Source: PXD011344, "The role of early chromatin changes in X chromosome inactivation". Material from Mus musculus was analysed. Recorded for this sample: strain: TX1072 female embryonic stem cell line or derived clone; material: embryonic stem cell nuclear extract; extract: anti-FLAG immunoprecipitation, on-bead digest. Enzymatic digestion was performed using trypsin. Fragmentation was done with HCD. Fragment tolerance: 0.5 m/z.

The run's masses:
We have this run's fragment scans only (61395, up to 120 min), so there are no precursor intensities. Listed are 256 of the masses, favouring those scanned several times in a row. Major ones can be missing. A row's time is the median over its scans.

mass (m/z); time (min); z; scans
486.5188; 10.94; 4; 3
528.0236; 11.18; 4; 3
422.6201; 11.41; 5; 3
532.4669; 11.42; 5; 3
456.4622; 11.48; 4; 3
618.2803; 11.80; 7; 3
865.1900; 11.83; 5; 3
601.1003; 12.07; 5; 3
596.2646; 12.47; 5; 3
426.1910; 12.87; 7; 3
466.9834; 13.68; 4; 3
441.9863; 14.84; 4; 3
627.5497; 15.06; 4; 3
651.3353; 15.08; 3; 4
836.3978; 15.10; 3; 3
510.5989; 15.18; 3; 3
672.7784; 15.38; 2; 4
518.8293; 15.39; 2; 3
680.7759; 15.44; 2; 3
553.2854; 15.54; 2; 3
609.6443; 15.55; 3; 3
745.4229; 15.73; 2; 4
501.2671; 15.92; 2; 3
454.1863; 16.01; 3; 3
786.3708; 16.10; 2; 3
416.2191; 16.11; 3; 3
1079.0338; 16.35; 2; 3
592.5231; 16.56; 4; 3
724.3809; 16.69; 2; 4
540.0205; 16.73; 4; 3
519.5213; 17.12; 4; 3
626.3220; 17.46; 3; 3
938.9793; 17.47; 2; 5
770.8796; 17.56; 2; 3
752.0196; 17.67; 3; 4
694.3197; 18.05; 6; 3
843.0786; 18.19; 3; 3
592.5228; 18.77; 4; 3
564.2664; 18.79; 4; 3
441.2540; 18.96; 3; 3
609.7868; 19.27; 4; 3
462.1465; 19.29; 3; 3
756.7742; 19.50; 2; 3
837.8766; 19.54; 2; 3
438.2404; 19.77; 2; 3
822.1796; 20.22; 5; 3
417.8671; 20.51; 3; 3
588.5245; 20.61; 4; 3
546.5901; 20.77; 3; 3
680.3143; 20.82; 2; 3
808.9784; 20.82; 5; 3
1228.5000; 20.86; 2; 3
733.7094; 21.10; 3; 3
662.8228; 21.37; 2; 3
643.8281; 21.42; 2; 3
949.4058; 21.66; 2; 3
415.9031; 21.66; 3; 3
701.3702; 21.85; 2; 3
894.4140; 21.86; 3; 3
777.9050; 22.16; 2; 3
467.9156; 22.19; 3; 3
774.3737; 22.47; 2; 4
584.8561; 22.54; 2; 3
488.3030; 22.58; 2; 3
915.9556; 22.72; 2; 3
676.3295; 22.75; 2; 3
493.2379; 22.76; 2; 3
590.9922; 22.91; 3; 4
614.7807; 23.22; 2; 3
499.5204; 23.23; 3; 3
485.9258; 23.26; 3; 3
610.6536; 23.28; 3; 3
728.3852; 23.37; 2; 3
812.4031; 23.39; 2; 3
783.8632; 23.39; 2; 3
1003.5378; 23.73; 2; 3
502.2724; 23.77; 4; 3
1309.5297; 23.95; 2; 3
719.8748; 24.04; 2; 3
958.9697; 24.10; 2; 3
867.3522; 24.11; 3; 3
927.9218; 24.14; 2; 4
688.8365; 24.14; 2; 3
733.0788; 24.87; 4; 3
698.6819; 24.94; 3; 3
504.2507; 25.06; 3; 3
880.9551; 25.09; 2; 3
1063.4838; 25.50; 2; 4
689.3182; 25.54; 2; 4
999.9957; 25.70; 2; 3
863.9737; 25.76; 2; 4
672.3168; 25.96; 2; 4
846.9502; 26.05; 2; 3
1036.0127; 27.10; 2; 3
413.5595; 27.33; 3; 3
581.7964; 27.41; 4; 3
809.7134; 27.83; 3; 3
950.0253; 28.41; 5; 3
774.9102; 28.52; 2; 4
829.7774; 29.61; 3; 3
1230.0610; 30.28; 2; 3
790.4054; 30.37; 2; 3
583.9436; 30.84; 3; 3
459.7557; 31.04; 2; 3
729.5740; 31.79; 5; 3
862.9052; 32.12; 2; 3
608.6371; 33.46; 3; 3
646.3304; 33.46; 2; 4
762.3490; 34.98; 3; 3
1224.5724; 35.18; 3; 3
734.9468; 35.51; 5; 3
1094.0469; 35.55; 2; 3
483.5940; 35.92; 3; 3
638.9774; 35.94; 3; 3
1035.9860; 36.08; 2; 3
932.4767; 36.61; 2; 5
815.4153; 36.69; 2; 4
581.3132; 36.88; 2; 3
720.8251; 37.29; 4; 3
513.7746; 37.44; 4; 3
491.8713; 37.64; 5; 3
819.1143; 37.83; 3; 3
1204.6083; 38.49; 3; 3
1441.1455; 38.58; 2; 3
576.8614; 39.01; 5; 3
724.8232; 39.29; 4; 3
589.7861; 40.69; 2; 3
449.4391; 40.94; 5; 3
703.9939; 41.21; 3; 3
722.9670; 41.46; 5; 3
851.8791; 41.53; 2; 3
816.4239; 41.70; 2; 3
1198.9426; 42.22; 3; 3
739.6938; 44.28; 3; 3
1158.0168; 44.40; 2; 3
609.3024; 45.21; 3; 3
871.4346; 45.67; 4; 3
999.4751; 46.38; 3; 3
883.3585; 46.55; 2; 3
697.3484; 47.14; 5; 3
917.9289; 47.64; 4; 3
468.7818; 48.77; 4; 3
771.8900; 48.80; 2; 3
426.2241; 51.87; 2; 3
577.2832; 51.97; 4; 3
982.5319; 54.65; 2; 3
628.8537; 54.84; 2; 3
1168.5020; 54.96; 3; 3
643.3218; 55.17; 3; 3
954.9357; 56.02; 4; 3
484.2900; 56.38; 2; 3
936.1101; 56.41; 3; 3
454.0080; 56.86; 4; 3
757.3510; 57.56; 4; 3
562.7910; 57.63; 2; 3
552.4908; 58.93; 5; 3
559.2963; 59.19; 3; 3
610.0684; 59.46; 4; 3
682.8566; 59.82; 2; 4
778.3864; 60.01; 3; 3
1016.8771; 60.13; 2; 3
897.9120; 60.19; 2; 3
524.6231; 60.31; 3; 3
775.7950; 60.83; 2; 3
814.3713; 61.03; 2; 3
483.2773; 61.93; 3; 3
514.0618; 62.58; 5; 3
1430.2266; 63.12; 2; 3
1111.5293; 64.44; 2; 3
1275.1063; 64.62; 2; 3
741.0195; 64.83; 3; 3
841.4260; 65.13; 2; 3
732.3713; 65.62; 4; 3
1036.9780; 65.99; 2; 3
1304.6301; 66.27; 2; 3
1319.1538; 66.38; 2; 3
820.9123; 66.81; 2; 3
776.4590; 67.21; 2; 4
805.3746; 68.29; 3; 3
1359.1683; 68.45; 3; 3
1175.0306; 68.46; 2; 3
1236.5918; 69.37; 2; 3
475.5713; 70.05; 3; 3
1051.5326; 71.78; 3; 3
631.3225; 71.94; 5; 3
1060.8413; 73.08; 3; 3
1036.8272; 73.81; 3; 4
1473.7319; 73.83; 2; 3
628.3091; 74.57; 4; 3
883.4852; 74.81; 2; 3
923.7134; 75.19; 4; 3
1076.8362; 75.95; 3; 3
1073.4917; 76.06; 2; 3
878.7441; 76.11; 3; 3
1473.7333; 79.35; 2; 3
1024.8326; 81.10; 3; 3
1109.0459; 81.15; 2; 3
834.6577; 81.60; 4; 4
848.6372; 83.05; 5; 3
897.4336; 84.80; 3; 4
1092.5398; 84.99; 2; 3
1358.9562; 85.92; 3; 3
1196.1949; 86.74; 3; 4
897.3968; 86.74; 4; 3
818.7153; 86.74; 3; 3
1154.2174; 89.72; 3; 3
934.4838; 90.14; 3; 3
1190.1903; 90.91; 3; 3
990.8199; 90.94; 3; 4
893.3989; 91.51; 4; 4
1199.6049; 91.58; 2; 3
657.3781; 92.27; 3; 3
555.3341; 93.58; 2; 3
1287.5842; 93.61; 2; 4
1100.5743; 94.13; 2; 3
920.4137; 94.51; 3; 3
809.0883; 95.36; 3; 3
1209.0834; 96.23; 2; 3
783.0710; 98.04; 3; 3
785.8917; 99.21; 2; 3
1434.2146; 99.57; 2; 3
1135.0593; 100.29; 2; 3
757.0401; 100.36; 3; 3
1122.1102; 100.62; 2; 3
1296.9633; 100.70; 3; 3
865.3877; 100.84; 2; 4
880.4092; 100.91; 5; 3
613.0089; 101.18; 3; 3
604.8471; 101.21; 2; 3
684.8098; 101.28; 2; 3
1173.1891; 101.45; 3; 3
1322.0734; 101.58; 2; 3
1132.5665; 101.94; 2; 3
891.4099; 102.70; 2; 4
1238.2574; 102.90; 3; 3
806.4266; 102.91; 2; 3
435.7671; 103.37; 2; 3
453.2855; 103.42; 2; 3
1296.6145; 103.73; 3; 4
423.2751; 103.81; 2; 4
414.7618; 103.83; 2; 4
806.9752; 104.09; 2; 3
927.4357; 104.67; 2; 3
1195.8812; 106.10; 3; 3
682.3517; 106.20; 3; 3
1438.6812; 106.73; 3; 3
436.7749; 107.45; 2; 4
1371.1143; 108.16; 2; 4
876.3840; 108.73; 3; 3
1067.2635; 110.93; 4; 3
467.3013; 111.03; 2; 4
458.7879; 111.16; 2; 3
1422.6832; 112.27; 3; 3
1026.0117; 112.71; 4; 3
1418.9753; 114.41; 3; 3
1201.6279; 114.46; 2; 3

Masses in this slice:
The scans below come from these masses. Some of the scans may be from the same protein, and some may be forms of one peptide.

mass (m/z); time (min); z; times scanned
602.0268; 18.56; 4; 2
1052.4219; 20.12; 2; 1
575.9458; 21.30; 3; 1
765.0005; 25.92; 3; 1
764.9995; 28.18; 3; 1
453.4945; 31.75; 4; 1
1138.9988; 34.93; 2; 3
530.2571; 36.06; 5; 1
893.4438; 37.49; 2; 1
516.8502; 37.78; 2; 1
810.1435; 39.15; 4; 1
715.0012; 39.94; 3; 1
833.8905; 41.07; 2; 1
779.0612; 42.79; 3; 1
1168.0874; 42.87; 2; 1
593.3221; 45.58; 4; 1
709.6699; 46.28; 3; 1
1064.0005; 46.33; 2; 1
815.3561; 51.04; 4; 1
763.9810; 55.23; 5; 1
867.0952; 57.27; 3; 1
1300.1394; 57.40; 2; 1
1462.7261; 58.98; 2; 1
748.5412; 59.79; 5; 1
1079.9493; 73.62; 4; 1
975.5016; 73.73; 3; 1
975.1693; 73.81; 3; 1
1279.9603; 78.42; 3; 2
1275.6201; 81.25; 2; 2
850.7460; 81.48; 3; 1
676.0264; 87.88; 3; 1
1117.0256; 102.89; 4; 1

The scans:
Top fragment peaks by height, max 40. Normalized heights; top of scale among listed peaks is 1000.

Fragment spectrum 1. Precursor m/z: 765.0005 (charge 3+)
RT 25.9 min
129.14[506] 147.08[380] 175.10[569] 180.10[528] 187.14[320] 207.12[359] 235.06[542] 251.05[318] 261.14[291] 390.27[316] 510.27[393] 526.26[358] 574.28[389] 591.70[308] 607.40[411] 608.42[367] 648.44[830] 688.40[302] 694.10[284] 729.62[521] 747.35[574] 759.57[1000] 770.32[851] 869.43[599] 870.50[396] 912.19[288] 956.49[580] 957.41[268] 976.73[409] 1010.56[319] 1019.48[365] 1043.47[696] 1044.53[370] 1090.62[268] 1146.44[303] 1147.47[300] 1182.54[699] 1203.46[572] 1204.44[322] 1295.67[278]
Leading candidate: LM(+15.99)GIKSEDEAGCSSVDEESYK - high, 99%
Marked peaks: 147.08 is y1 | 526.26 is y4 | 770.32 is y6 | 869.43 is y7 | 956.49 is y8 | 1043.47 is y9 | 1146.44 is y10 | 1203.46 is y11 | 261.14 is b2 | 1019.48 is b9 | 510.27 is b9^2 | 129.14 is y1-H2O | 694.10 is y13-NH3^2 | 1090.62 is y20^2 or b10 | 870.50 is y7 isotope | 957.41 is y8 isotope | 1044.53 is y9 isotope | 1204.44 is y11 isotope

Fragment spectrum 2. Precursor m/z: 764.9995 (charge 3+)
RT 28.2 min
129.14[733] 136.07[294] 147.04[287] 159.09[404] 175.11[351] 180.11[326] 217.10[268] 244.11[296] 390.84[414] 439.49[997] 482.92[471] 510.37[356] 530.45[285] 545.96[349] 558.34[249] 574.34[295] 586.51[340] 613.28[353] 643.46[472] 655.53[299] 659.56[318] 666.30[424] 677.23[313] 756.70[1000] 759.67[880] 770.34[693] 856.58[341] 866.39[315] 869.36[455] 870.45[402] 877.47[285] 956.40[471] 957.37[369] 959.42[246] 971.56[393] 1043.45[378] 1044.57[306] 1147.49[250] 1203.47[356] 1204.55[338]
The same precursor as scan 1, but 2 min later. The peaks in common include scan 1's b9^2, y1, y6, y7, y8, y9 and y11.
Leading candidate: LM(+15.99)GIKSEDEAGCSSVDEESYK - high, 99%
Marked peaks: 147.04 is y1 | 770.34 is y6 | 869.36 is y7 | 956.40 is y8 | 1043.45 is y9 | 1203.47 is y11 | 659.56 is y18^3 | 510.37 is b9^2 | 545.96 is b10^2 | 1147.49 is b11 | 574.34 is b11^2 | 129.14 is y1-H2O | 244.11 is b2-NH3 | 136.07 is imm Y | 1044.57 is y9 isotope | 1204.55 is y11 isotope

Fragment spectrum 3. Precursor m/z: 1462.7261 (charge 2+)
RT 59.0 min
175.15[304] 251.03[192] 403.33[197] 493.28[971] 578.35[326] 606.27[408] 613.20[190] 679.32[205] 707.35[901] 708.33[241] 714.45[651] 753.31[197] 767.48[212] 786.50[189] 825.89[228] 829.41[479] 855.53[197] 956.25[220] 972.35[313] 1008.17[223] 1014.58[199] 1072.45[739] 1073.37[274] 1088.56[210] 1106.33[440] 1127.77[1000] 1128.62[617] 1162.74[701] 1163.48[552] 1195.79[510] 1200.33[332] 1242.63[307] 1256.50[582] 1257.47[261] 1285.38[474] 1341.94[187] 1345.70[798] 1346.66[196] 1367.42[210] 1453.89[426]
Leading candidate: ELLHITPGGGLQEPPEPSQDDNPTQVR - high, 99%
Marked peaks: 175.15 is y1 | 714.45 is y6 | 829.41 is y7 | 1072.45 is y9 | 1256.50 is y11 | 1285.38 is y24^2 | 1341.94 is y25^2 | 493.28 is b4 | 606.27 is b5 | 707.35 is b6 | 1088.56 is b11 | 1345.70 is b13 | 786.50 is b7-H2O | 825.89 is b16-H2O^2 | 578.35 is a5 | 679.32 is a6 | 1453.89 is p-H2O^2 | 708.33 is b6 isotope | 1073.37 is y9 isotope | 1257.47 is y11 isotope | 1346.66 is b13 isotope

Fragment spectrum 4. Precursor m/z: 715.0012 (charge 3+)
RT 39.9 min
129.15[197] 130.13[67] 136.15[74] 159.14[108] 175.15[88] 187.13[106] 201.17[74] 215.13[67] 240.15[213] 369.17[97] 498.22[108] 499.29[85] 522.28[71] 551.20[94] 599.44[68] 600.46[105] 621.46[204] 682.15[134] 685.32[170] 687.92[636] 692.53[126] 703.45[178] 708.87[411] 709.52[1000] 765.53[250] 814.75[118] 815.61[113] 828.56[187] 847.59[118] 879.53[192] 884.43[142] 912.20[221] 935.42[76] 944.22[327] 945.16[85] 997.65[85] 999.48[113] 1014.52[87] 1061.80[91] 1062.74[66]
Leading candidate: QQEEVFRNLDAQYEM(+15.99)AR - high, 99%
Marked peaks: 175.15 is y1 | 522.28 is y4 | 685.32 is y5 | 884.43 is y7 | 999.48 is y8 | 765.53 is y12^2 | 814.75 is y13^2 | 879.53 is y14^2 | 944.22 is y15^2 | 129.15 is b2^2 | 240.15 is b2-NH3 | 369.17 is b3-NH3 | 498.22 is b4-NH3 | 621.46 is b10-H2O^2 | 708.87 is p-H2O^3 | 136.15 is imm Y

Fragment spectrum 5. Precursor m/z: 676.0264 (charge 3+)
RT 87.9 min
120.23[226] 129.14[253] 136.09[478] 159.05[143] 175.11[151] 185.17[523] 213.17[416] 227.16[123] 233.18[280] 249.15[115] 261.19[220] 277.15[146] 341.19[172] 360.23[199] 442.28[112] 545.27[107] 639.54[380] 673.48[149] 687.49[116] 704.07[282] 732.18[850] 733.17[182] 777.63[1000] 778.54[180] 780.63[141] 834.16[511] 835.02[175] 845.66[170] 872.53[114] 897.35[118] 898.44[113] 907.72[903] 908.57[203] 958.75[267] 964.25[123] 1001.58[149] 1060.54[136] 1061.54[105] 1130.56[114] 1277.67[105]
Leading candidate: VLFLFEFEEQAKELQR - high, 99%
Marked peaks: 175.11 is y1 | 545.27 is y4 | 673.48 is y5 | 872.53 is y7 | 1001.58 is y8 | 1130.56 is y9 | 1277.67 is y10 | 639.54 is y10^2 | 704.07 is y11^2 | 777.63 is y12^2 | 834.16 is y13^2 | 907.72 is y14^2 | 964.25 is y15^2 | 213.17 is b2 | 360.23 is b3 | 185.17 is a2 | 120.23 is imm F

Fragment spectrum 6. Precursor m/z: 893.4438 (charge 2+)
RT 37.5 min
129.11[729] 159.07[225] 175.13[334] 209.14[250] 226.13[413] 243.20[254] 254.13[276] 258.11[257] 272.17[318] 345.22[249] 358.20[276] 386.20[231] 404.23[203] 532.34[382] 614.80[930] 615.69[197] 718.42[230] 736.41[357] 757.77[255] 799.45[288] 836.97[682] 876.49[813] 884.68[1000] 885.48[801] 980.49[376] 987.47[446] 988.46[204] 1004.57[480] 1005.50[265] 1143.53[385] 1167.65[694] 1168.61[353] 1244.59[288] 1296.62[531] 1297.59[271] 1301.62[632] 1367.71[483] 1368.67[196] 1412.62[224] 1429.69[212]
Leading candidate: LGTFAEYQASWKEQK - high, 99%
Marked peaks: 404.23 is y3 | 532.34 is y4 | 718.42 is y5 | 876.49 is y7 | 1004.57 is y8 | 1167.65 is y9 | 1296.62 is y10 | 1367.71 is y11 | 757.77 is y12^2 | 836.97 is y14^2 | 272.17 is b3 | 129.11 is y1-H2O | 258.11 is y2-NH3 | 386.20 is y3-H2O | 799.45 is y13-H2O^2 | 254.13 is b3-H2O | 884.68 is p-H2O^2 | 159.07 is imm W | 1005.50 is y8 isotope | 1168.61 is y9 isotope | 1297.59 is y10 isotope | 1368.67 is y11 isotope

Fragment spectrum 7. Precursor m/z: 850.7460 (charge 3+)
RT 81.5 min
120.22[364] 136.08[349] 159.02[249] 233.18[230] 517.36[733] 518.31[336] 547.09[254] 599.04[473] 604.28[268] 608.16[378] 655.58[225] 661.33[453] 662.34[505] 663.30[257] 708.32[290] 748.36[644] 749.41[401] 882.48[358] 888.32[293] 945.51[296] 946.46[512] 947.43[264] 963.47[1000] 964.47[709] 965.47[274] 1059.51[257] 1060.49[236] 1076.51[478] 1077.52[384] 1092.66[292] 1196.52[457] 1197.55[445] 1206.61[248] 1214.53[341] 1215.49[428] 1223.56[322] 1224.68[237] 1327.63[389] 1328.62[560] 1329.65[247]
Leading candidate: YFDVHPEPAASLFLNTSGSPSWK - fairly high, 90%
Marked peaks: 517.36 is y4 | 604.28 is y5 | 661.33 is y6 | 748.36 is y7 | 963.47 is y9 | 1076.51 is y10 | 1223.56 is y11 | 662.34 is b5 | 888.32 is b7 | 1214.53 is b11 | 608.16 is b11^2 | 1327.63 is b12 | 946.46 is y9-NH3 | 1059.51 is y10-NH3 | 1206.61 is y11-NH3 | 1196.52 is b11-H2O | 655.58 is b12-H2O^2 | 120.22 is imm F | 136.08 is imm Y | 159.02 is imm W | 518.31 is y4 isotope | 663.30 is b5 isotope | 749.41 is y7 isotope | 947.43 is y9-NH3 isotope | 964.47 is y9 isotope | 1077.52 is y10 isotope | 1224.68 is y11 isotope

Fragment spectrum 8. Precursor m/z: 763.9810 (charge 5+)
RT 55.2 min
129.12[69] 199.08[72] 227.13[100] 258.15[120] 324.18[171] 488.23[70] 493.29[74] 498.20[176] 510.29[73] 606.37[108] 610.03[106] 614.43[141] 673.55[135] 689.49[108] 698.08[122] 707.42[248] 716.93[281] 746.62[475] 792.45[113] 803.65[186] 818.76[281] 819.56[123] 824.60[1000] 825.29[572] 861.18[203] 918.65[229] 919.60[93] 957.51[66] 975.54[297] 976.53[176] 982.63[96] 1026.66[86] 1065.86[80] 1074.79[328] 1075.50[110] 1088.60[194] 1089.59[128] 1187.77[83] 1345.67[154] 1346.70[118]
Against scan 3, this peptide measures about 891.43 Da heavier. Shared peaks include scan 3's b4, b5, b6, b11 and b13.
Leading candidate: ELLHITPGGGLQEPPEPSQDDNPTQVRWPGSAHQK - fairly high, 90%
Marked peaks: 698.08 is y12^2 | 746.62 is y13^2 | 803.65 is y14^2 | 861.18 is y15^2 | 982.63 is y17^2 | 1074.79 is y19^2 | 716.93 is y19^3 | 1187.77 is y21^2 | 824.60 is y22^3 | 493.29 is b4 | 606.37 is b5 | 707.42 is b6 | 975.54 is b10 | 488.23 is b10^2 | 1088.60 is b11 | 1345.67 is b13 | 673.55 is b13^2 | 129.12 is y1-H2O | 258.15 is y2-NH3 | 689.49 is b6-H2O | 957.51 is b10-H2O | 976.53 is b10 isotope | 1089.59 is b11 isotope | 1346.70 is b13 isotope

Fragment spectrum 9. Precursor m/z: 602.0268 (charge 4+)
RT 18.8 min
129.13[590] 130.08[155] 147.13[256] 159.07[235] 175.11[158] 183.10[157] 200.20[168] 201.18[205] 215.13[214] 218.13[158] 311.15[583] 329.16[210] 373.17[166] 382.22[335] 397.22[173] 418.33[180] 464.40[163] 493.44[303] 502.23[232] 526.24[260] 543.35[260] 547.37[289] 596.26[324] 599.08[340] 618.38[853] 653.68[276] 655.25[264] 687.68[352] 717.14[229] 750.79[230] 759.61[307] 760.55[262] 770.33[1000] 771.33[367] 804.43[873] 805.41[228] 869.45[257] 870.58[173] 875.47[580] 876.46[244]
Against scan 1, the neutral mass is about 112.10 Da heavier. The peaks in common include that scan's y1, y4, y6 and y7. Shifted by that mass: that scan's b2 to 373.17 (b3 here).
Leading candidate: KLMGIKSEDEAGCSSVDEESYK - fairly high, 90%
Marked peaks: 147.13 is y1 | 397.22 is y3 | 526.24 is y4 | 655.25 is y5 | 770.33 is y6 | 869.45 is y7 | 373.17 is b3 | 543.35 is b5 | 502.23 is b9^2 | 129.13 is y1-H2O | 750.79 is y14-H2O^2 | 759.61 is y14^2 or y21^3 | 771.33 is y6 isotope | 870.58 is y7 isotope

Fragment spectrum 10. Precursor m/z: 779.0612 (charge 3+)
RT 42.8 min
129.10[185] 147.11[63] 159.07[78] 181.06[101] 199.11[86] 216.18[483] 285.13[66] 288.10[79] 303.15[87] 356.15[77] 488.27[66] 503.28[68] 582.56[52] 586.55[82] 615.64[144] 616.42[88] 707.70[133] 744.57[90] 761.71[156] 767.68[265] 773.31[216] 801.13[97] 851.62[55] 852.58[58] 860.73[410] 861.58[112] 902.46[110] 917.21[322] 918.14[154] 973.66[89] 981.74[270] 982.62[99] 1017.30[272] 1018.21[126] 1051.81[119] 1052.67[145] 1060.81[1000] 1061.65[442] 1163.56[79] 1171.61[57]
Leading candidate: SQSAEIWEKLNFGNKDQNVK - high, 99%
Marked peaks: 147.11 is y1 | 181.06 is y3^2 | 488.27 is y4 | 902.46 is y8 | 1163.56 is y10 | 582.56 is y10^2 | 767.68 is y13^2 | 860.73 is y14^2 | 917.21 is y15^2 | 981.74 is y16^2 | 1017.30 is y17^2 | 1060.81 is y18^2 | 707.70 is y18^3 | 216.18 is b2 | 303.15 is b3 | 503.28 is b5 | 129.10 is y1-H2O | 851.62 is y14-H2O^2 | 1051.81 is y18-H2O^2 | 199.11 is b2-NH3 | 285.13 is b3-H2O | 356.15 is b4-H2O | 773.31 is p-H2O^3 | 159.07 is imm W

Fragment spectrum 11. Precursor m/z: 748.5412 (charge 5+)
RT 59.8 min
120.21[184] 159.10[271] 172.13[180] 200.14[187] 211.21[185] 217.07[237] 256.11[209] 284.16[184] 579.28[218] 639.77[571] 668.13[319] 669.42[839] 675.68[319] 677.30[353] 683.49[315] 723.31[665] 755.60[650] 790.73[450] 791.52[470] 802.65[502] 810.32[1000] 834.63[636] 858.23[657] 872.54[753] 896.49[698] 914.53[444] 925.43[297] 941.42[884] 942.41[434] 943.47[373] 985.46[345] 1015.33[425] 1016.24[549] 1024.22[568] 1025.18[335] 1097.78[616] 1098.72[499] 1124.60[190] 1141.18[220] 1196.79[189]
Leading candidate: QAPQVHVDHEVAHGPESDLFSETSSIMSGSEMSGR - fairly high, 90%
Marked peaks: 579.28 is y5 | 723.31 is y7 | 810.32 is y8 | 941.42 is y9 | 200.14 is b2 | 1024.22 is b19^2 | 1097.78 is b20^2 | 1196.79 is b22-H2O^2 | 172.13 is a2 | 1124.60 is b10-NH3 or y11-NH3 | 1141.18 is b21^2 or b32^3 | 120.21 is imm F | 942.41 is y9 isotope

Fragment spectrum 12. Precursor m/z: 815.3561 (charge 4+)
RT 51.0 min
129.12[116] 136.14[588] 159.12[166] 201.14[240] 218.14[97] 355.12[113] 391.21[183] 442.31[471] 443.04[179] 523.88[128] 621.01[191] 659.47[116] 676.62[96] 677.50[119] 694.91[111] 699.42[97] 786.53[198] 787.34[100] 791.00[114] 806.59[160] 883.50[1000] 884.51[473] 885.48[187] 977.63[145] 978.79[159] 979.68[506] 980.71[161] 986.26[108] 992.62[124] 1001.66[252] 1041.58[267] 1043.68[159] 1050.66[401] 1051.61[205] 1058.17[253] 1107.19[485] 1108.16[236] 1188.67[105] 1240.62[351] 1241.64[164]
Leading candidate: TSDHFS(+79.97)SMGSIDSLDHSSQLYPSGHLSSAK - very low, 15%; TSDHFSSMGSIDSLDHS(+79.97)SQLYPSGHLSSAK - very low, 15%; TS(+79.97)DHFSSMGSIDSLDHSSQLYPSGHLSSAK - very low, 10%; TSDHFSSMGSIDSLDHSS(+79.97)QLYPSGHLSSAK - very low, 10%; something unlisted - low, 50%
The peaks do not settle the modification site.
Marked peaks under the best match: 218.14 is y2 | 699.42 is y7 | 786.53 is y8 | 883.50 is y9 | 442.31 is y9^2 | 523.88 is y10^2 | 806.59 is y23^3 | 1050.66 is b19^2 | 1107.19 is b20^2 | 1188.67 is b21^2 | 129.12 is y1-H2O | 201.14 is y2-NH3 | 977.63 is b18-H2O^2 | 1001.66 is b19-H3PO4^2 | 1041.58 is b19-H2O^2 | 1058.17 is b20-H3PO4^2 | 986.26 is b18^2 or y27^3 | 136.14 is imm Y | 787.34 is y8 isotope | 884.51 is y9 isotope

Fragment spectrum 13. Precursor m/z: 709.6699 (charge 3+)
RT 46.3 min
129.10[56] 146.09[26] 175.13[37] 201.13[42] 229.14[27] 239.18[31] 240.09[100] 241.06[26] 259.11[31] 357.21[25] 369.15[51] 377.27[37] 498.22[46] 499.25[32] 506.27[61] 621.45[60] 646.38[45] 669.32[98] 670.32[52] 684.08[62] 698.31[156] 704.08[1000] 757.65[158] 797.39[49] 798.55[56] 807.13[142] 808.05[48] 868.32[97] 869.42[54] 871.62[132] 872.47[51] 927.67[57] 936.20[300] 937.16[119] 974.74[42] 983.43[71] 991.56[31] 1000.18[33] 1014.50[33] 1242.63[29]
Relative to scan 4, this peptide measures about 15.99 Da lighter. Shared peaks include that scan's y1. Shifted by that mass, divided by the ion's charge: that scan's y4 to 506.27, y5 to 669.32, y7 to 868.32, y8 to 983.43, y12^2 to 757.65.
Leading candidate: QQEEVFRNLDAQYEMAR - high, 99%
Marked peaks: 175.13 is y1 | 377.27 is y3 | 506.27 is y4 | 669.32 is y5 | 797.39 is y6 | 868.32 is y7 | 983.43 is y8 | 684.08 is y11^2 | 757.65 is y12^2 | 807.13 is y13^2 | 871.62 is y14^2 | 936.20 is y15^2 | 1000.18 is y16^2 | 239.18 is b2-H2O | 240.09 is b2-NH3 | 369.15 is b3-NH3 | 498.22 is b4-NH3 | 1014.50 is b8-NH3 | 1242.63 is b10-NH3 | 621.45 is b10-H2O^2 | 704.08 is p-H2O^3 | 670.32 is y5 isotope | 869.42 is y7 isotope

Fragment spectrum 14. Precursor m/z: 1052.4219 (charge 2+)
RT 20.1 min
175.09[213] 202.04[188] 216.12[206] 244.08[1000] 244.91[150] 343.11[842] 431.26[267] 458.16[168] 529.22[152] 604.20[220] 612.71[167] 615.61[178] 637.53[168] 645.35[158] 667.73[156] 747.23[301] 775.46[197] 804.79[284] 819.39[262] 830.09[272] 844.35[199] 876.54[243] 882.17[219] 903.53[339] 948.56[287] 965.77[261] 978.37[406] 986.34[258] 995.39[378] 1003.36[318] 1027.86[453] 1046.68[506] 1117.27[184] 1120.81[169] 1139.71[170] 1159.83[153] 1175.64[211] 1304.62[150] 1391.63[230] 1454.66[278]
Leading candidate: NEVNGTS(+79.97)EDIKSEGDTQSN - low, 40%; NEVNGTSEDIKSEGDTQS(+79.97)N - very low, 35%; NEVNGTSEDIKS(+79.97)EGDTQSN - very low, 10%; something unlisted - very low, 15%
The peaks do not settle the modification site.
Marked peaks under the best match: 995.39 is y18^2 | 244.08 is b2 | 343.11 is b3 | 202.04 is y2-H2O | 431.26 is y4-H2O | 604.20 is y6-NH3 | 1175.64 is y11-H2O | 1304.62 is y12-H2O | 1391.63 is y13-H3PO4 | 747.23 is y14-H3PO4^2 | 775.46 is y15-H3PO4^2 | 882.17 is y17-H3PO4^2 | 830.09 is b16-H3PO4^2 | 216.12 is a2 | 819.39 is y8-H2O or b15-H2O^2 | 986.34 is b18^2 or y18-H2O^2 | 1003.36 is p-H3PO4^2

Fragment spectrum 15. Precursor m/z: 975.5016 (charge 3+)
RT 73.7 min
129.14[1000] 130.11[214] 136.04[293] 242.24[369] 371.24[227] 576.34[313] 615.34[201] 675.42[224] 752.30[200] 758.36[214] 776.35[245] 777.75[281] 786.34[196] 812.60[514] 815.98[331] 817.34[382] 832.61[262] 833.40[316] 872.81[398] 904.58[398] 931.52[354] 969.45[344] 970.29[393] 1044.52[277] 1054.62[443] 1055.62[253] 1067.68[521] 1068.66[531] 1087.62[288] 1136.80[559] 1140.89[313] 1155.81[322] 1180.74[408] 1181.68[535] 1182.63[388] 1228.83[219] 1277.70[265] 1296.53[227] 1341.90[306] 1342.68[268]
Leading candidate: LKEEDMALNTQQDNILYQTVMGLKK at M+1 - low, 55%; LKEEDMALNTQQ(+0.98)DNILYQTVMGLKK - very low, 15%; LKEEDMALNTQ(+0.98)QDNILYQTVMGLKK - very low, 10%; LKEEDMALNTQQDN(+0.98)ILYQTVMGLKK - very low, 5%; something unlisted - very low, 15%
Marked peaks under the best match: 576.34 is y5 | 675.42 is y6 | 776.35 is y7 | 904.58 is y8 | 1067.68 is y9 | 1180.74 is y10 | 1341.90 is y23^2 | 242.24 is b2 | 371.24 is b3 | 615.34 is b5 | 817.34 is b7 | 1044.52 is b9 | 815.98 is b14^2 | 872.81 is b15^2 | 129.14 is y1-H2O | 969.45 is p-H2O^3 | 136.04 is imm Y

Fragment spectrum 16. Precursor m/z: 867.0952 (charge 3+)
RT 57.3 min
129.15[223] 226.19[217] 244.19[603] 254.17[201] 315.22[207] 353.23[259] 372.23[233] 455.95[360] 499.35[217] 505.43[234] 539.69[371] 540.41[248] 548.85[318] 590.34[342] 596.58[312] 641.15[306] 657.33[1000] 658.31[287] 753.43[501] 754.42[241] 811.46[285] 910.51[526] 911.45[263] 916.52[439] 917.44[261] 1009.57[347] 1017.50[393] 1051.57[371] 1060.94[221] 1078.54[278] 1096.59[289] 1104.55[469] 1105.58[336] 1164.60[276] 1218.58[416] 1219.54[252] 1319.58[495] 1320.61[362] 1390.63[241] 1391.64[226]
Leading candidate: KQDPGMPGVVSLATNSTYYSTSAPK - high, 99%
Marked peaks: 244.19 is y2 | 315.22 is y3 | 590.34 is y6 | 753.43 is y7 | 916.52 is y8 | 1017.50 is y9 | 1104.55 is y10 | 1218.58 is y11 | 1319.58 is y12 | 1390.63 is y13 | 372.23 is b3 | 657.33 is b6 | 811.46 is b8 | 910.51 is b9 | 455.95 is b9^2 | 1009.57 is b10 | 505.43 is b10^2 | 1096.59 is b11 | 548.85 is b11^2 | 641.15 is b13^2 | 226.19 is y2-H2O | 1078.54 is b11-H2O | 596.58 is b12-H2O^2 | 129.15 is y1-H2O or b2^2 | 658.31 is b6 isotope | 911.45 is b9 isotope | 917.44 is y8 isotope | 1105.58 is y10 isotope | 1219.54 is y11 isotope | 1320.61 is y12 isotope | 1391.64 is y13 isotope

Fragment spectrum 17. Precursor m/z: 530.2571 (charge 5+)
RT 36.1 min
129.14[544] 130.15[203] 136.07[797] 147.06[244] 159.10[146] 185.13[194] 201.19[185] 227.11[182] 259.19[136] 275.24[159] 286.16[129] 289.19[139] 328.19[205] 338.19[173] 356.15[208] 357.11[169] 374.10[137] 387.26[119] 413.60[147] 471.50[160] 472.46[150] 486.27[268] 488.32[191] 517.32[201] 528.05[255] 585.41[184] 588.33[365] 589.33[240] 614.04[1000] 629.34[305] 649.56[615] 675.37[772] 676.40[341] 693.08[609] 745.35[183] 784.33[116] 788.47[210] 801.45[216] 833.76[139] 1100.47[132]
Leading candidate: MKDLQEPEEYSAGDLDHDLSVKK - high, 99%
Marked peaks: 147.06 is y1 | 275.24 is y2 | 374.10 is y3 | 471.50 is y8^2 | 528.05 is y9^2 | 585.41 is y10^2 | 614.04 is y11^2 | 649.56 is y12^2 | 693.08 is y13^2 | 488.32 is b4 | 745.35 is b6 | 486.27 is b8^2 | 1100.47 is b9 | 129.14 is y1-H2O | 788.47 is b14-H2O^2 | 588.33 is a5 | 136.07 is imm Y

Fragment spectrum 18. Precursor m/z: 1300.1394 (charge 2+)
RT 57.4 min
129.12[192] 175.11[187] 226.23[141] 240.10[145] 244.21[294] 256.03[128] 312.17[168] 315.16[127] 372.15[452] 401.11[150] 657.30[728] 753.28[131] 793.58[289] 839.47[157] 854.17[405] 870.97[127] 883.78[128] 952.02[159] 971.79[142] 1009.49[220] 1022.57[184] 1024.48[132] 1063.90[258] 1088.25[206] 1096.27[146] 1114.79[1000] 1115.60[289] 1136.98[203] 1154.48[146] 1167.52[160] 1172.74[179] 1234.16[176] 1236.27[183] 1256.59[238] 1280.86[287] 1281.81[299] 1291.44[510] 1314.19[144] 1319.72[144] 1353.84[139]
The same neutral mass as scan 16, in a different charge state and at about the same time. The peaks in common include that scan's b3, b6, b10, y2, y3, y7 and y12.
Leading candidate: KQDPGMPGVVSLATNSTYYSTSAPK - fairly high, 90%
Marked peaks: 244.21 is y2 | 315.16 is y3 | 753.28 is y7 | 1319.72 is y12 | 1114.79 is y22^2 | 1236.27 is y24^2 | 372.15 is b3 | 657.30 is b6 | 1009.49 is b10 | 129.12 is y1-H2O | 226.23 is y2-H2O | 240.10 is b2-NH3 | 1291.44 is p-H2O^2

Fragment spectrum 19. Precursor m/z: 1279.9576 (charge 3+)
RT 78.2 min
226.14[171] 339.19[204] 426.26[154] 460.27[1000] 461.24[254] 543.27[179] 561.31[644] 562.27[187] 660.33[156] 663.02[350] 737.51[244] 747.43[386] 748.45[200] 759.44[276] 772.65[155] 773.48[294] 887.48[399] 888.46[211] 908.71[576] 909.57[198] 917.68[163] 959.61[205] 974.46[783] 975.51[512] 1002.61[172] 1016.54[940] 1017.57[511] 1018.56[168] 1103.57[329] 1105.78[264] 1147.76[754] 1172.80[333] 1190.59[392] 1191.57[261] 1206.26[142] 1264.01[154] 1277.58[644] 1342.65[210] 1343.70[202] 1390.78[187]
Leading candidate: RDISASEGASPASLMAMGTTSPQLSLSSSPTASVTPSTR at M+1 - medium, 75%; RDISASEGASPASLMAMGTTSPQ(+0.98)LSLSSSPTASVTPSTR - very low, 10%; something unlisted - very low, 15%
Either deamidation, or the instrument picked a heavier isotope.
Marked peaks under the best match: 460.27 is y4 | 561.31 is y5 | 660.33 is y6 | 747.43 is y7 | 1016.54 is y10 | 1103.57 is y11 | 1190.59 is y12 | 1277.58 is y13 | 1390.78 is y14 | 543.27 is b5 | 759.44 is b7 | 887.48 is b9 | 974.46 is b10 | 1342.65 is b14 | 737.51 is b15^2 | 917.68 is b19^2 | 908.71 is y18^2 or b19-H2O^2 | 1002.61 is y20^2 or b21-H2O^2 | 461.24 is y4 isotope | 562.27 is y5 isotope | 748.45 is y7 isotope | 888.46 is b9 isotope | 975.51 is b10 isotope | 1017.57 is y10 isotope | 1191.57 is y12 isotope | 1343.70 is b14 isotope

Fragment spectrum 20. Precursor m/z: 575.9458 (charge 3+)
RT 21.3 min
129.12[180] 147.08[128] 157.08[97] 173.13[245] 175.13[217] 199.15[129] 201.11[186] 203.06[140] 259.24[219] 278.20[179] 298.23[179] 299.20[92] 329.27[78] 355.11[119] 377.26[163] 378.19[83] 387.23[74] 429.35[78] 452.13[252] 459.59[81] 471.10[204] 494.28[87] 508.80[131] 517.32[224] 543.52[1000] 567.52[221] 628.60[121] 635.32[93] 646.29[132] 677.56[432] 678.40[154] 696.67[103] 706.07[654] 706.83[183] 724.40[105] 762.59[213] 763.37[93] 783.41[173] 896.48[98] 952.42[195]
Leading candidate: SDLGPCEKIHDENLR - high, 99%
Marked peaks: 175.13 is y1 | 646.29 is y5 | 783.41 is y6 | 896.48 is y7 | 677.56 is y11^2 | 706.07 is y12^2 | 471.10 is y12^3 | 762.59 is y13^2 | 508.80 is y13^3 | 203.06 is b2 | 157.08 is y1-H2O | 298.23 is b3-H2O | 452.13 is b5-H2O or y11^3

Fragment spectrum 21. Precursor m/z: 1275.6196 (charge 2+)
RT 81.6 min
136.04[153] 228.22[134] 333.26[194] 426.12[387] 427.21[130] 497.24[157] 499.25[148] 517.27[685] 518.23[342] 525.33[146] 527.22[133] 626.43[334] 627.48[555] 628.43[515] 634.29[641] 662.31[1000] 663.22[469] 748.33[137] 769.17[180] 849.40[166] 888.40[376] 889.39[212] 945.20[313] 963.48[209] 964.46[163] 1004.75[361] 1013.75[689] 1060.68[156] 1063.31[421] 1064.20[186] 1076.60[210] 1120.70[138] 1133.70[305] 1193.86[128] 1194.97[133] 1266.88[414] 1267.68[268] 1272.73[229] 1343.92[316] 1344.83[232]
Same neutral mass as scan 7, in a different charge state and at about the same time. The peaks in common include scan 7's b5, b7, y4, y7, y9 and y10.
Leading candidate: YFDVHPEPAASLFLNTSGSPSWK - high, 99%
Marked peaks: 333.26 is y2 | 517.27 is y4 | 748.33 is y7 | 849.40 is y8 | 963.48 is y9 | 1076.60 is y10 | 945.20 is y18^2 | 1013.75 is y19^2 | 1063.31 is y20^2 | 1120.70 is y21^2 | 426.12 is b3 | 525.33 is b4 | 662.31 is b5 | 888.40 is b7 | 499.25 is y4-H2O | 497.24 is a4 | 634.29 is a5 | 1266.88 is p-H2O^2 | 427.21 is b3 isotope | 663.22 is b5 isotope | 889.39 is b7 isotope | 964.46 is y9 isotope

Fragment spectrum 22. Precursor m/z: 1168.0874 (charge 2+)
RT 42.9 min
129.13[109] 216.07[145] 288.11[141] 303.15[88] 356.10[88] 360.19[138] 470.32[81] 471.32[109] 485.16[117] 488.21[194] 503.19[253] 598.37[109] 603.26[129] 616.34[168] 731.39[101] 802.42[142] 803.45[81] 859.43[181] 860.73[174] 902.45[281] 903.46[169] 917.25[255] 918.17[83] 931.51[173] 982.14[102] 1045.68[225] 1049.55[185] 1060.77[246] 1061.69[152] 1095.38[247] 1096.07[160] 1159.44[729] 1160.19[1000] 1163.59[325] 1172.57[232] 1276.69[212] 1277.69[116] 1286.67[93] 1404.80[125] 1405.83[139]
The same neutral mass as scan 10, at another charge and at about the same time. Shared peaks include that scan's b3, b5, y4, y8, y10, y14^2, y15^2 and y18^2.
Leading candidate: SQSAEIWEKLNFGNKDQNVK - high, 99%
Marked peaks: 360.19 is y3 | 488.21 is y4 | 603.26 is y5 | 731.39 is y6 | 902.45 is y8 | 1049.55 is y9 | 1163.59 is y10 | 1276.69 is y11 | 1404.80 is y12 | 860.73 is y14^2 | 917.25 is y15^2 | 1060.77 is y18^2 | 216.07 is b2 | 303.15 is b3 | 503.19 is b5 | 616.34 is b6 | 802.42 is b7 | 931.51 is b8 | 1172.57 is b10 | 1286.67 is b11 | 1045.68 is b18^2 | 129.13 is y1-H2O | 470.32 is y4-H2O | 471.32 is y4-NH3 | 356.10 is b4-H2O | 485.16 is b5-H2O | 598.37 is b6-H2O | 1159.44 is p-H2O^2 | 803.45 is b7 isotope | 1277.69 is y11 isotope

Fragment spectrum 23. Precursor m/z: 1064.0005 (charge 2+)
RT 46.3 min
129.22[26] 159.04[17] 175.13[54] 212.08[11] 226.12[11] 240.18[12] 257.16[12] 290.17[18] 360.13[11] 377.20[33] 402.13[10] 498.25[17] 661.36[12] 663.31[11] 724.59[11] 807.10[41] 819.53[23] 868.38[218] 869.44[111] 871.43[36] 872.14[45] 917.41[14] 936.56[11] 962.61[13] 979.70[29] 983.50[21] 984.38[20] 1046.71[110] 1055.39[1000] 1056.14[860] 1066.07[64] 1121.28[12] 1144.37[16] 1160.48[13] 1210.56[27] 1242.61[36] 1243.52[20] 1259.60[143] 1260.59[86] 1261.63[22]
Same neutral mass as scan 13, at another charge and at about the same time. Shared peaks include scan 13's y1, y3, y7, y8, y13^2 and y14^2.
Leading candidate: QQEEVFRNLDAQYEMAR - high, 99%
Marked peaks: 175.13 is y1 | 377.20 is y3 | 868.38 is y7 | 983.50 is y8 | 1210.56 is y10 | 807.10 is y13^2 | 871.43 is y14^2 | 257.16 is b2 | 917.41 is b7 | 1259.60 is b10 | 1242.61 is b10-NH3 | 1055.39 is p-H2O^2 | 869.44 is y7 isotope | 1243.52 is b10-NH3 isotope | 1260.59 is b10 isotope

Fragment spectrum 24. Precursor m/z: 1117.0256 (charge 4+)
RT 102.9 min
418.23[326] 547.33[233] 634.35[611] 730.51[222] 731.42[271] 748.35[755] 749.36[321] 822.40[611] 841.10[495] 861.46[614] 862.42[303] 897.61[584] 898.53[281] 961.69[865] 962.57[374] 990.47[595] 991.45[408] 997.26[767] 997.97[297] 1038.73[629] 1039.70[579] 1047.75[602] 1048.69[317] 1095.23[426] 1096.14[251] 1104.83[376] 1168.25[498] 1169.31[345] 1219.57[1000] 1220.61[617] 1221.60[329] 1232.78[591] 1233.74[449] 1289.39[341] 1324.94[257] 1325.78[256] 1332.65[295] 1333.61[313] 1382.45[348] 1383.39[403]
Leading candidate: IHQMEEN(+0.98)QHSTSEELQATLQELADLQQITQELNSENER - very low, 20%; IHQMEENQHSTSEELQATLQELADLQQITQELNSENER at M+1 - very low, 15%; IHQMEENQ(+0.98)HSTSEELQATLQELADLQQITQELNSENER - very low, 15%; IHQ(+0.98)MEENQHSTSEELQATLQELADLQQITQELNSENER - very low, 15%; something unlisted - very low, 35%
Marked peaks under the best match: 418.23 is y3 | 547.33 is y4 | 634.35 is y5 | 748.35 is y6 | 861.46 is y7 | 990.47 is y8 | 1219.57 is y10 | 1332.65 is y11 | 1104.83 is b19^2 | 822.40 is b21^3 | 1324.94 is b23^2 | 749.36 is y6 isotope | 862.42 is y7 isotope | 991.45 is y8 isotope | 1220.61 is y10 isotope

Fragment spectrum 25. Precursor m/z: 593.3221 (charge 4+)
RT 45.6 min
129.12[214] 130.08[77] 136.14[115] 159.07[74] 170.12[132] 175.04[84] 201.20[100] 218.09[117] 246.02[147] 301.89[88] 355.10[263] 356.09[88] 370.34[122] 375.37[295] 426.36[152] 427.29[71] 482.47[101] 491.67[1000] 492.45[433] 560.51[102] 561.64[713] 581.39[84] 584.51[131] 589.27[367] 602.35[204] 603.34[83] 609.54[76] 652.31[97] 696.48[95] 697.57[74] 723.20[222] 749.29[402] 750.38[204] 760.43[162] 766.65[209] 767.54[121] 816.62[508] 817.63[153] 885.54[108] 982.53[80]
Leading candidate: KEYAKMVQVLQAYCIISAGVR - low, 60%; something unlisted - low, 40%
Marked peaks: 175.04 is y1 | 602.35 is y6 | 491.67 is y9^2 | 301.89 is y6^2 or b5-H2O^2 | 136.14 is imm Y

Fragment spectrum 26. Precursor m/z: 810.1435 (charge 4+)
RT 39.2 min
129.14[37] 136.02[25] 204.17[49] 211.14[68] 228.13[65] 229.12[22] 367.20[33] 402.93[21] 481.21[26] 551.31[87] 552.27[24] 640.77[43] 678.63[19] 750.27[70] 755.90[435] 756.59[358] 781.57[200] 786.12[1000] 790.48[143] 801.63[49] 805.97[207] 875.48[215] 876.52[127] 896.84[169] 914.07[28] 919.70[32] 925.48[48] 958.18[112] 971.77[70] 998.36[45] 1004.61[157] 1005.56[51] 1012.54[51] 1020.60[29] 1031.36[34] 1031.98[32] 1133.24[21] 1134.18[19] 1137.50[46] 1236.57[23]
Leading candidate: ARPPEPRPPSTPAPPVRDSCSS(+79.97)PPSLNYGK - low, 55%; ARPPEPRPPSTPAPPVRDSCS(+79.97)SPPSLNYGK - very low, 15%; ARPPEPRPPSTPAPPVRDS(+79.97)CSSPPSLNYGK - very low, 10%; ARPPEPRPPST(+79.97)PAPPVRDSCSSPPSLNYGK - very low, 5%; something unlisted - very low, 15%
The peaks do not settle the modification site.
Marked peaks under the best match: 204.17 is y2 | 367.20 is y3 | 481.21 is y4 | 875.48 is y8 | 896.84 is y25^3 | 1004.61 is y28^3 | 228.13 is b2 | 551.31 is b5 | 402.93 is b7^2 | 958.18 is b27^3 | 129.14 is y1-H2O | 211.14 is b2-NH3 | 1133.24 is b22-H3PO4^2 | 755.90 is b22-H3PO4^3 | 786.12 is p-H3PO4^4 | 805.97 is p-H2O^4 | 136.02 is imm Y | 552.27 is b5 isotope | 876.52 is y8 isotope

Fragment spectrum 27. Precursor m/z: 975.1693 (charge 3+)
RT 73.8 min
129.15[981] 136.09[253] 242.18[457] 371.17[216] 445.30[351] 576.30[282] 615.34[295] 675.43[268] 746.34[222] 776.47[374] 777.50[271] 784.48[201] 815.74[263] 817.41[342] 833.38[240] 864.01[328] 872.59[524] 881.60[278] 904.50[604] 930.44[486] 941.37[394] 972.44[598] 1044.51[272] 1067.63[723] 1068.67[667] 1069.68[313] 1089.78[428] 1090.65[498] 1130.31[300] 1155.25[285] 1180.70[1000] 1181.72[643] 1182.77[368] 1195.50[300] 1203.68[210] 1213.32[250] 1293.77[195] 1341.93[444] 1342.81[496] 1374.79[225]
Leading candidate: LKEEDMALNTQQDNILYQTVMGLKK - high, 99%
Marked peaks: 445.30 is y4 | 576.30 is y5 | 675.43 is y6 | 776.47 is y7 | 904.50 is y8 | 1067.63 is y9 | 1180.70 is y10 | 1293.77 is y11 | 1089.78 is y19^2 | 1155.25 is y20^2 | 1341.93 is y23^2 | 242.18 is b2 | 371.17 is b3 | 615.34 is b5 | 746.34 is b6 | 817.41 is b7 | 930.44 is b8 | 1044.51 is b9 | 815.74 is b14^2 | 872.59 is b15^2 | 129.15 is y1-H2O | 1203.68 is y21-H2O^2 | 136.09 is imm Y | 1181.72 is y10 isotope

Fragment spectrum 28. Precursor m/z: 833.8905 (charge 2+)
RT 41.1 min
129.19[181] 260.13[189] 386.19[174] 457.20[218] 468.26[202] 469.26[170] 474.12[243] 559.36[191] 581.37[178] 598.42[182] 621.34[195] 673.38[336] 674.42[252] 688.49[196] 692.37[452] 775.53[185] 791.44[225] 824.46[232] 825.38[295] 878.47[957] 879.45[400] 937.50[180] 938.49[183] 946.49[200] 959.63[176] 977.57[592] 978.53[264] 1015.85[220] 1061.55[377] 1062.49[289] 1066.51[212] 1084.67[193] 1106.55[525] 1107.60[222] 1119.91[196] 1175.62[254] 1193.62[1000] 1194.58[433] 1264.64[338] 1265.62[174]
Leading candidate: GSSGNASEVSVACLTER - high, 99%
Marked peaks: 621.34 is y5 | 692.37 is y6 | 791.44 is y7 | 878.47 is y8 | 977.57 is y9 | 1106.55 is y10 | 1193.62 is y11 | 1264.64 is y12 | 474.12 is b6 | 1175.62 is y11-H2O | 386.19 is b5-NH3 | 457.20 is b6-NH3 | 879.45 is y8 isotope | 978.53 is y9 isotope | 1107.60 is y10 isotope | 1194.58 is y11 isotope | 1265.62 is y12 isotope

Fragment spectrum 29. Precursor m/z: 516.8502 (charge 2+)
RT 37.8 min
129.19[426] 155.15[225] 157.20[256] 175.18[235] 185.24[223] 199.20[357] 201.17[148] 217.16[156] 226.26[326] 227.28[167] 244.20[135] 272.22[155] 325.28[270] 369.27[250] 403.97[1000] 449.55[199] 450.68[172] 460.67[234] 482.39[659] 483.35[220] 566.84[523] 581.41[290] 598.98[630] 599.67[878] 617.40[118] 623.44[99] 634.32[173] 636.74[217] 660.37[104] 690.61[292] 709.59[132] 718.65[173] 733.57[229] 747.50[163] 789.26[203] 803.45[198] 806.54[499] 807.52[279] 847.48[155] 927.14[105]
Leading candidate: LLPKVPLPR - high, 99%
Marked peaks: 175.18 is y1 | 272.22 is y2 | 482.39 is y4 | 581.41 is y5 | 709.59 is y6 | 806.54 is y7 | 403.97 is y7^2 | 460.67 is y8^2 | 157.20 is y1-H2O | 199.20 is a2 | 483.35 is y4 isotope | 807.52 is y7 isotope

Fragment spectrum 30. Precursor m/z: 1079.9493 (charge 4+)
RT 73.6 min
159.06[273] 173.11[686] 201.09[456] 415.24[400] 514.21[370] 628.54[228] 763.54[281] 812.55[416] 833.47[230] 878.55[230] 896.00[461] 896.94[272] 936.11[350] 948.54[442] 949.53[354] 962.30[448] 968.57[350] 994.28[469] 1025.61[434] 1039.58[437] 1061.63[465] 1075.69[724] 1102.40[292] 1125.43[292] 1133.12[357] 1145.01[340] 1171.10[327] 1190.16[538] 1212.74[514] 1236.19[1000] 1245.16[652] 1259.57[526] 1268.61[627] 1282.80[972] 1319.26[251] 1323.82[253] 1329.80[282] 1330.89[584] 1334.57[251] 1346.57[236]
Leading candidate: SLQNAAAEVKGDAETDEEDDY(+79.97)DDDDDWYLDDATGKLTK - low, 40%; SLQNAAAEVKGDAET(+79.97)DEEDDYDDDDDWYLDDATGKLTK - very low, 35%; something unlisted - very low, 25%
The peaks do not settle the modification site.
Marked peaks under the best match: 833.47 is y8 | 948.54 is y9 | 1061.63 is y10 | 763.54 is y13^2 | 878.55 is y15^2 | 936.11 is y16^2 | 1102.40 is y28^3 | 1245.16 is y32^3 | 1268.61 is y33^3 | 201.09 is b2 | 514.21 is b5 | 628.54 is b13^2 | 173.11 is a2 | 1075.69 is p-H2O^4 | 159.06 is imm W

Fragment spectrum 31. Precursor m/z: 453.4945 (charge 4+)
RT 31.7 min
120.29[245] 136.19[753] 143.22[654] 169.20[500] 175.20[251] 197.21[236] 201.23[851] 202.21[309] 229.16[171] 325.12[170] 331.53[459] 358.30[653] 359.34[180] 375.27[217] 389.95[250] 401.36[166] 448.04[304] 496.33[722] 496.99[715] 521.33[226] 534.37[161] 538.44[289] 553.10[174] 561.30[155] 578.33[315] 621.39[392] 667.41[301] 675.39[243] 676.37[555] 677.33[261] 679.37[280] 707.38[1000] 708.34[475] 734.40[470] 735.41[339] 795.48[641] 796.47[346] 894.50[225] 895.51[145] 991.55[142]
Leading candidate: RSNYGELPVQEHLLR - high, 99%
Marked peaks: 175.20 is y1 | 401.36 is y3 | 201.23 is y3^2 | 538.44 is y4 | 667.41 is y5 | 795.48 is y6 | 894.50 is y7 | 448.04 is y7^2 | 991.55 is y8 | 496.33 is y8^2 | 331.53 is y8^3 | 553.10 is y9^2 | 358.30 is b3 | 521.33 is b4 | 578.33 is b5 | 707.38 is b6 | 561.30 is b5-NH3 | 679.37 is a6 | 136.19 is imm Y | 359.34 is b3 isotope | 708.34 is b6 isotope | 796.47 is y6 isotope | 895.51 is y7 isotope

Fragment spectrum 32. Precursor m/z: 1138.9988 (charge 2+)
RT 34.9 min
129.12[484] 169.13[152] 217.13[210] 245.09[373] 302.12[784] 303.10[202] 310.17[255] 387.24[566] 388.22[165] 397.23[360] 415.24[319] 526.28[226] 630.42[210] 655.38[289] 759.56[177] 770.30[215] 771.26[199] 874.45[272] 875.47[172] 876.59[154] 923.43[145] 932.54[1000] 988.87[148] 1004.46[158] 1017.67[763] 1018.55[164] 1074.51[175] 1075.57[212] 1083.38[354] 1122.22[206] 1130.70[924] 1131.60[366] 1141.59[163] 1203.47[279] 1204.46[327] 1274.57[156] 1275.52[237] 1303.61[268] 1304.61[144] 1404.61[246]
Relative to scan 1, this peptide measures about 16.00 Da lighter. Shared peaks include scan 1's y6 and y11. Shifted by that mass: scan 1's b2 to 245.09.
Leading candidate: LMGIKSEDEAGCSSVDEESYK - high, 99%
Marked peaks: 310.17 is y2 | 397.23 is y3 | 655.38 is y5 | 770.30 is y6 | 1203.47 is y11 | 1274.57 is y12 | 245.09 is b2 | 302.12 is b3 | 415.24 is b4 | 630.42 is b6 | 759.56 is b7 | 874.45 is b8 | 1074.51 is b10 | 129.12 is y1-H2O | 1303.61 is b13-H2O | 217.13 is a2 | 387.24 is a4 | 526.28 is y4 or b5-NH3 | 875.47 is b8 isotope | 1304.61 is b13-H2O isotope

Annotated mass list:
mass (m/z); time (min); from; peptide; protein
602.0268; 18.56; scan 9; KLMGIKSEDEAGCSSVDEESYK; Rsrc2
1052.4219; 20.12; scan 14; NEVNGTS(+79.97)EDIKSEGDTQSN (site uncertain); Luc7l3
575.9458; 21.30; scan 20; SDLGPCEKIHDENLR; Luc7l3
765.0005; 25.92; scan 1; LM(+15.99)GIKSEDEAGCSSVDEESYK; Rsrc2
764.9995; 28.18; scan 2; LM(+15.99)GIKSEDEAGCSSVDEESYK; Rsrc2
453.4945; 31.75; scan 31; RSNYGELPVQEHLLR; Specc1l
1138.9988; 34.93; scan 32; LMGIKSEDEAGCSSVDEESYK; Rsrc2
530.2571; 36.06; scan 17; MKDLQEPEEYSAGDLDHDLSVKK; Shroom2
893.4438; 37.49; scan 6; LGTFAEYQASWKEQK; Shroom2
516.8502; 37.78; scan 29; LLPKVPLPR; Shroom2
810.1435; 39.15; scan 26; ARPPEPRPPSTPAPPVRDSCSS(+79.97)PPSLNYGK (uncertain); Shroom2, if the peptide is right
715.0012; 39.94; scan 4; QQEEVFRNLDAQYEM(+15.99)AR; Rsrc2
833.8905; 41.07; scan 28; GSSGNASEVSVACLTER; Specc1l
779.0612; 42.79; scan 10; SQSAEIWEKLNFGNKDQNVK; Rsrc2
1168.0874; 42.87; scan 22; SQSAEIWEKLNFGNKDQNVK; Rsrc2
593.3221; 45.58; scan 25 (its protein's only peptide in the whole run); KEYAKMVQVLQAYCIISAGVR (uncertain); Pms2, if the peptide is right (rests on one peptide)
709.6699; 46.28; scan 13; QQEEVFRNLDAQYEMAR; Rsrc2
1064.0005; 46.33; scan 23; QQEEVFRNLDAQYEMAR; Rsrc2
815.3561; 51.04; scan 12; TSDHFS(+79.97)SMGSIDSLDHSSQLYPSGHLSSAK (only a guess); Shroom2, if the peptide is right
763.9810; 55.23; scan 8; ELLHITPGGGLQEPPEPSQDDNPTQVRWPGSAHQK; Shroom2
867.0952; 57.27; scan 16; KQDPGMPGVVSLATNSTYYSTSAPK; Shroom2
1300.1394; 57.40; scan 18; KQDPGMPGVVSLATNSTYYSTSAPK; Shroom2
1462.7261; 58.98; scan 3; ELLHITPGGGLQEPPEPSQDDNPTQVR; Shroom2
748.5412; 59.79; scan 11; QAPQVHVDHEVAHGPESDLFSETSSIMSGSEMSGR; Elp1
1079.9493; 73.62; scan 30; SLQNAAAEVKGDAETDEEDDY(+79.97)DDDDDWYLDDATGKLTK (only a guess); Riok1, if the peptide is right
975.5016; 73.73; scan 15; LKEEDMALNTQQDNILYQTVMGLKK at M+1 (modification uncertain); Riok1
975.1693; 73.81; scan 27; LKEEDMALNTQQDNILYQTVMGLKK; Riok1
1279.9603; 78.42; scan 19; RDISASEGASPASLMAMGTTSPQLSLSSSPTASVTPSTR at M+1 (uncertain); Specc1l
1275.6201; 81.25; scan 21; YFDVHPEPAASLFLNTSGSPSWK; Shroom2
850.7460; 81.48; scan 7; YFDVHPEPAASLFLNTSGSPSWK; Shroom2
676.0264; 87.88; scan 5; VLFLFEFEEQAKELQR; Elp1
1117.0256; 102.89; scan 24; IHQMEEN(+0.98)QHSTSEELQATLQELADLQQITQELNSENER (only a guess); Specc1l, if the peptide is right

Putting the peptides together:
- Scans 1, 2, 4, 9, 10, 13, 22, 23 and 32: 4 peptides of Arginine/serine-rich coiled-coil protein 2 (Rsrc2, A2RTL5). These scans cover residues 290-309, 312-333 and 337-353 of its 376 residues.
- Scans 3, 6, 7, 8, 16, 17, 18, 21 and 29: 7 peptides of Protein Shroom2 (Shroom2, A2ALU4). These scans cover residues 122-144, 452-486, 908-922, 1235-1243, 1249-1273 and 1280-1302 of its 1481 residues. Scans 12 and 26 may belong here too.
- Scans 5 and 11: 2 peptides of Elongator complex protein 1 (Elp1, Q7TT37). These scans cover residues 1148-1182 and 1243-1258 of its 1333 residues.
- Scans 14 and 20: 2 peptides of Luc7-like protein 3 (Luc7l3, Q5SUF2). These scans cover residues 53-67 and 414-432 of its 432 residues.
- Scans 19, 28 and 31: 3 peptides of Cytospin-A (Specc1l, Q2KN98). These scans cover residues 384-400, 906-920 and 954-992 of its 1118 residues. Scan 24 may belong here too.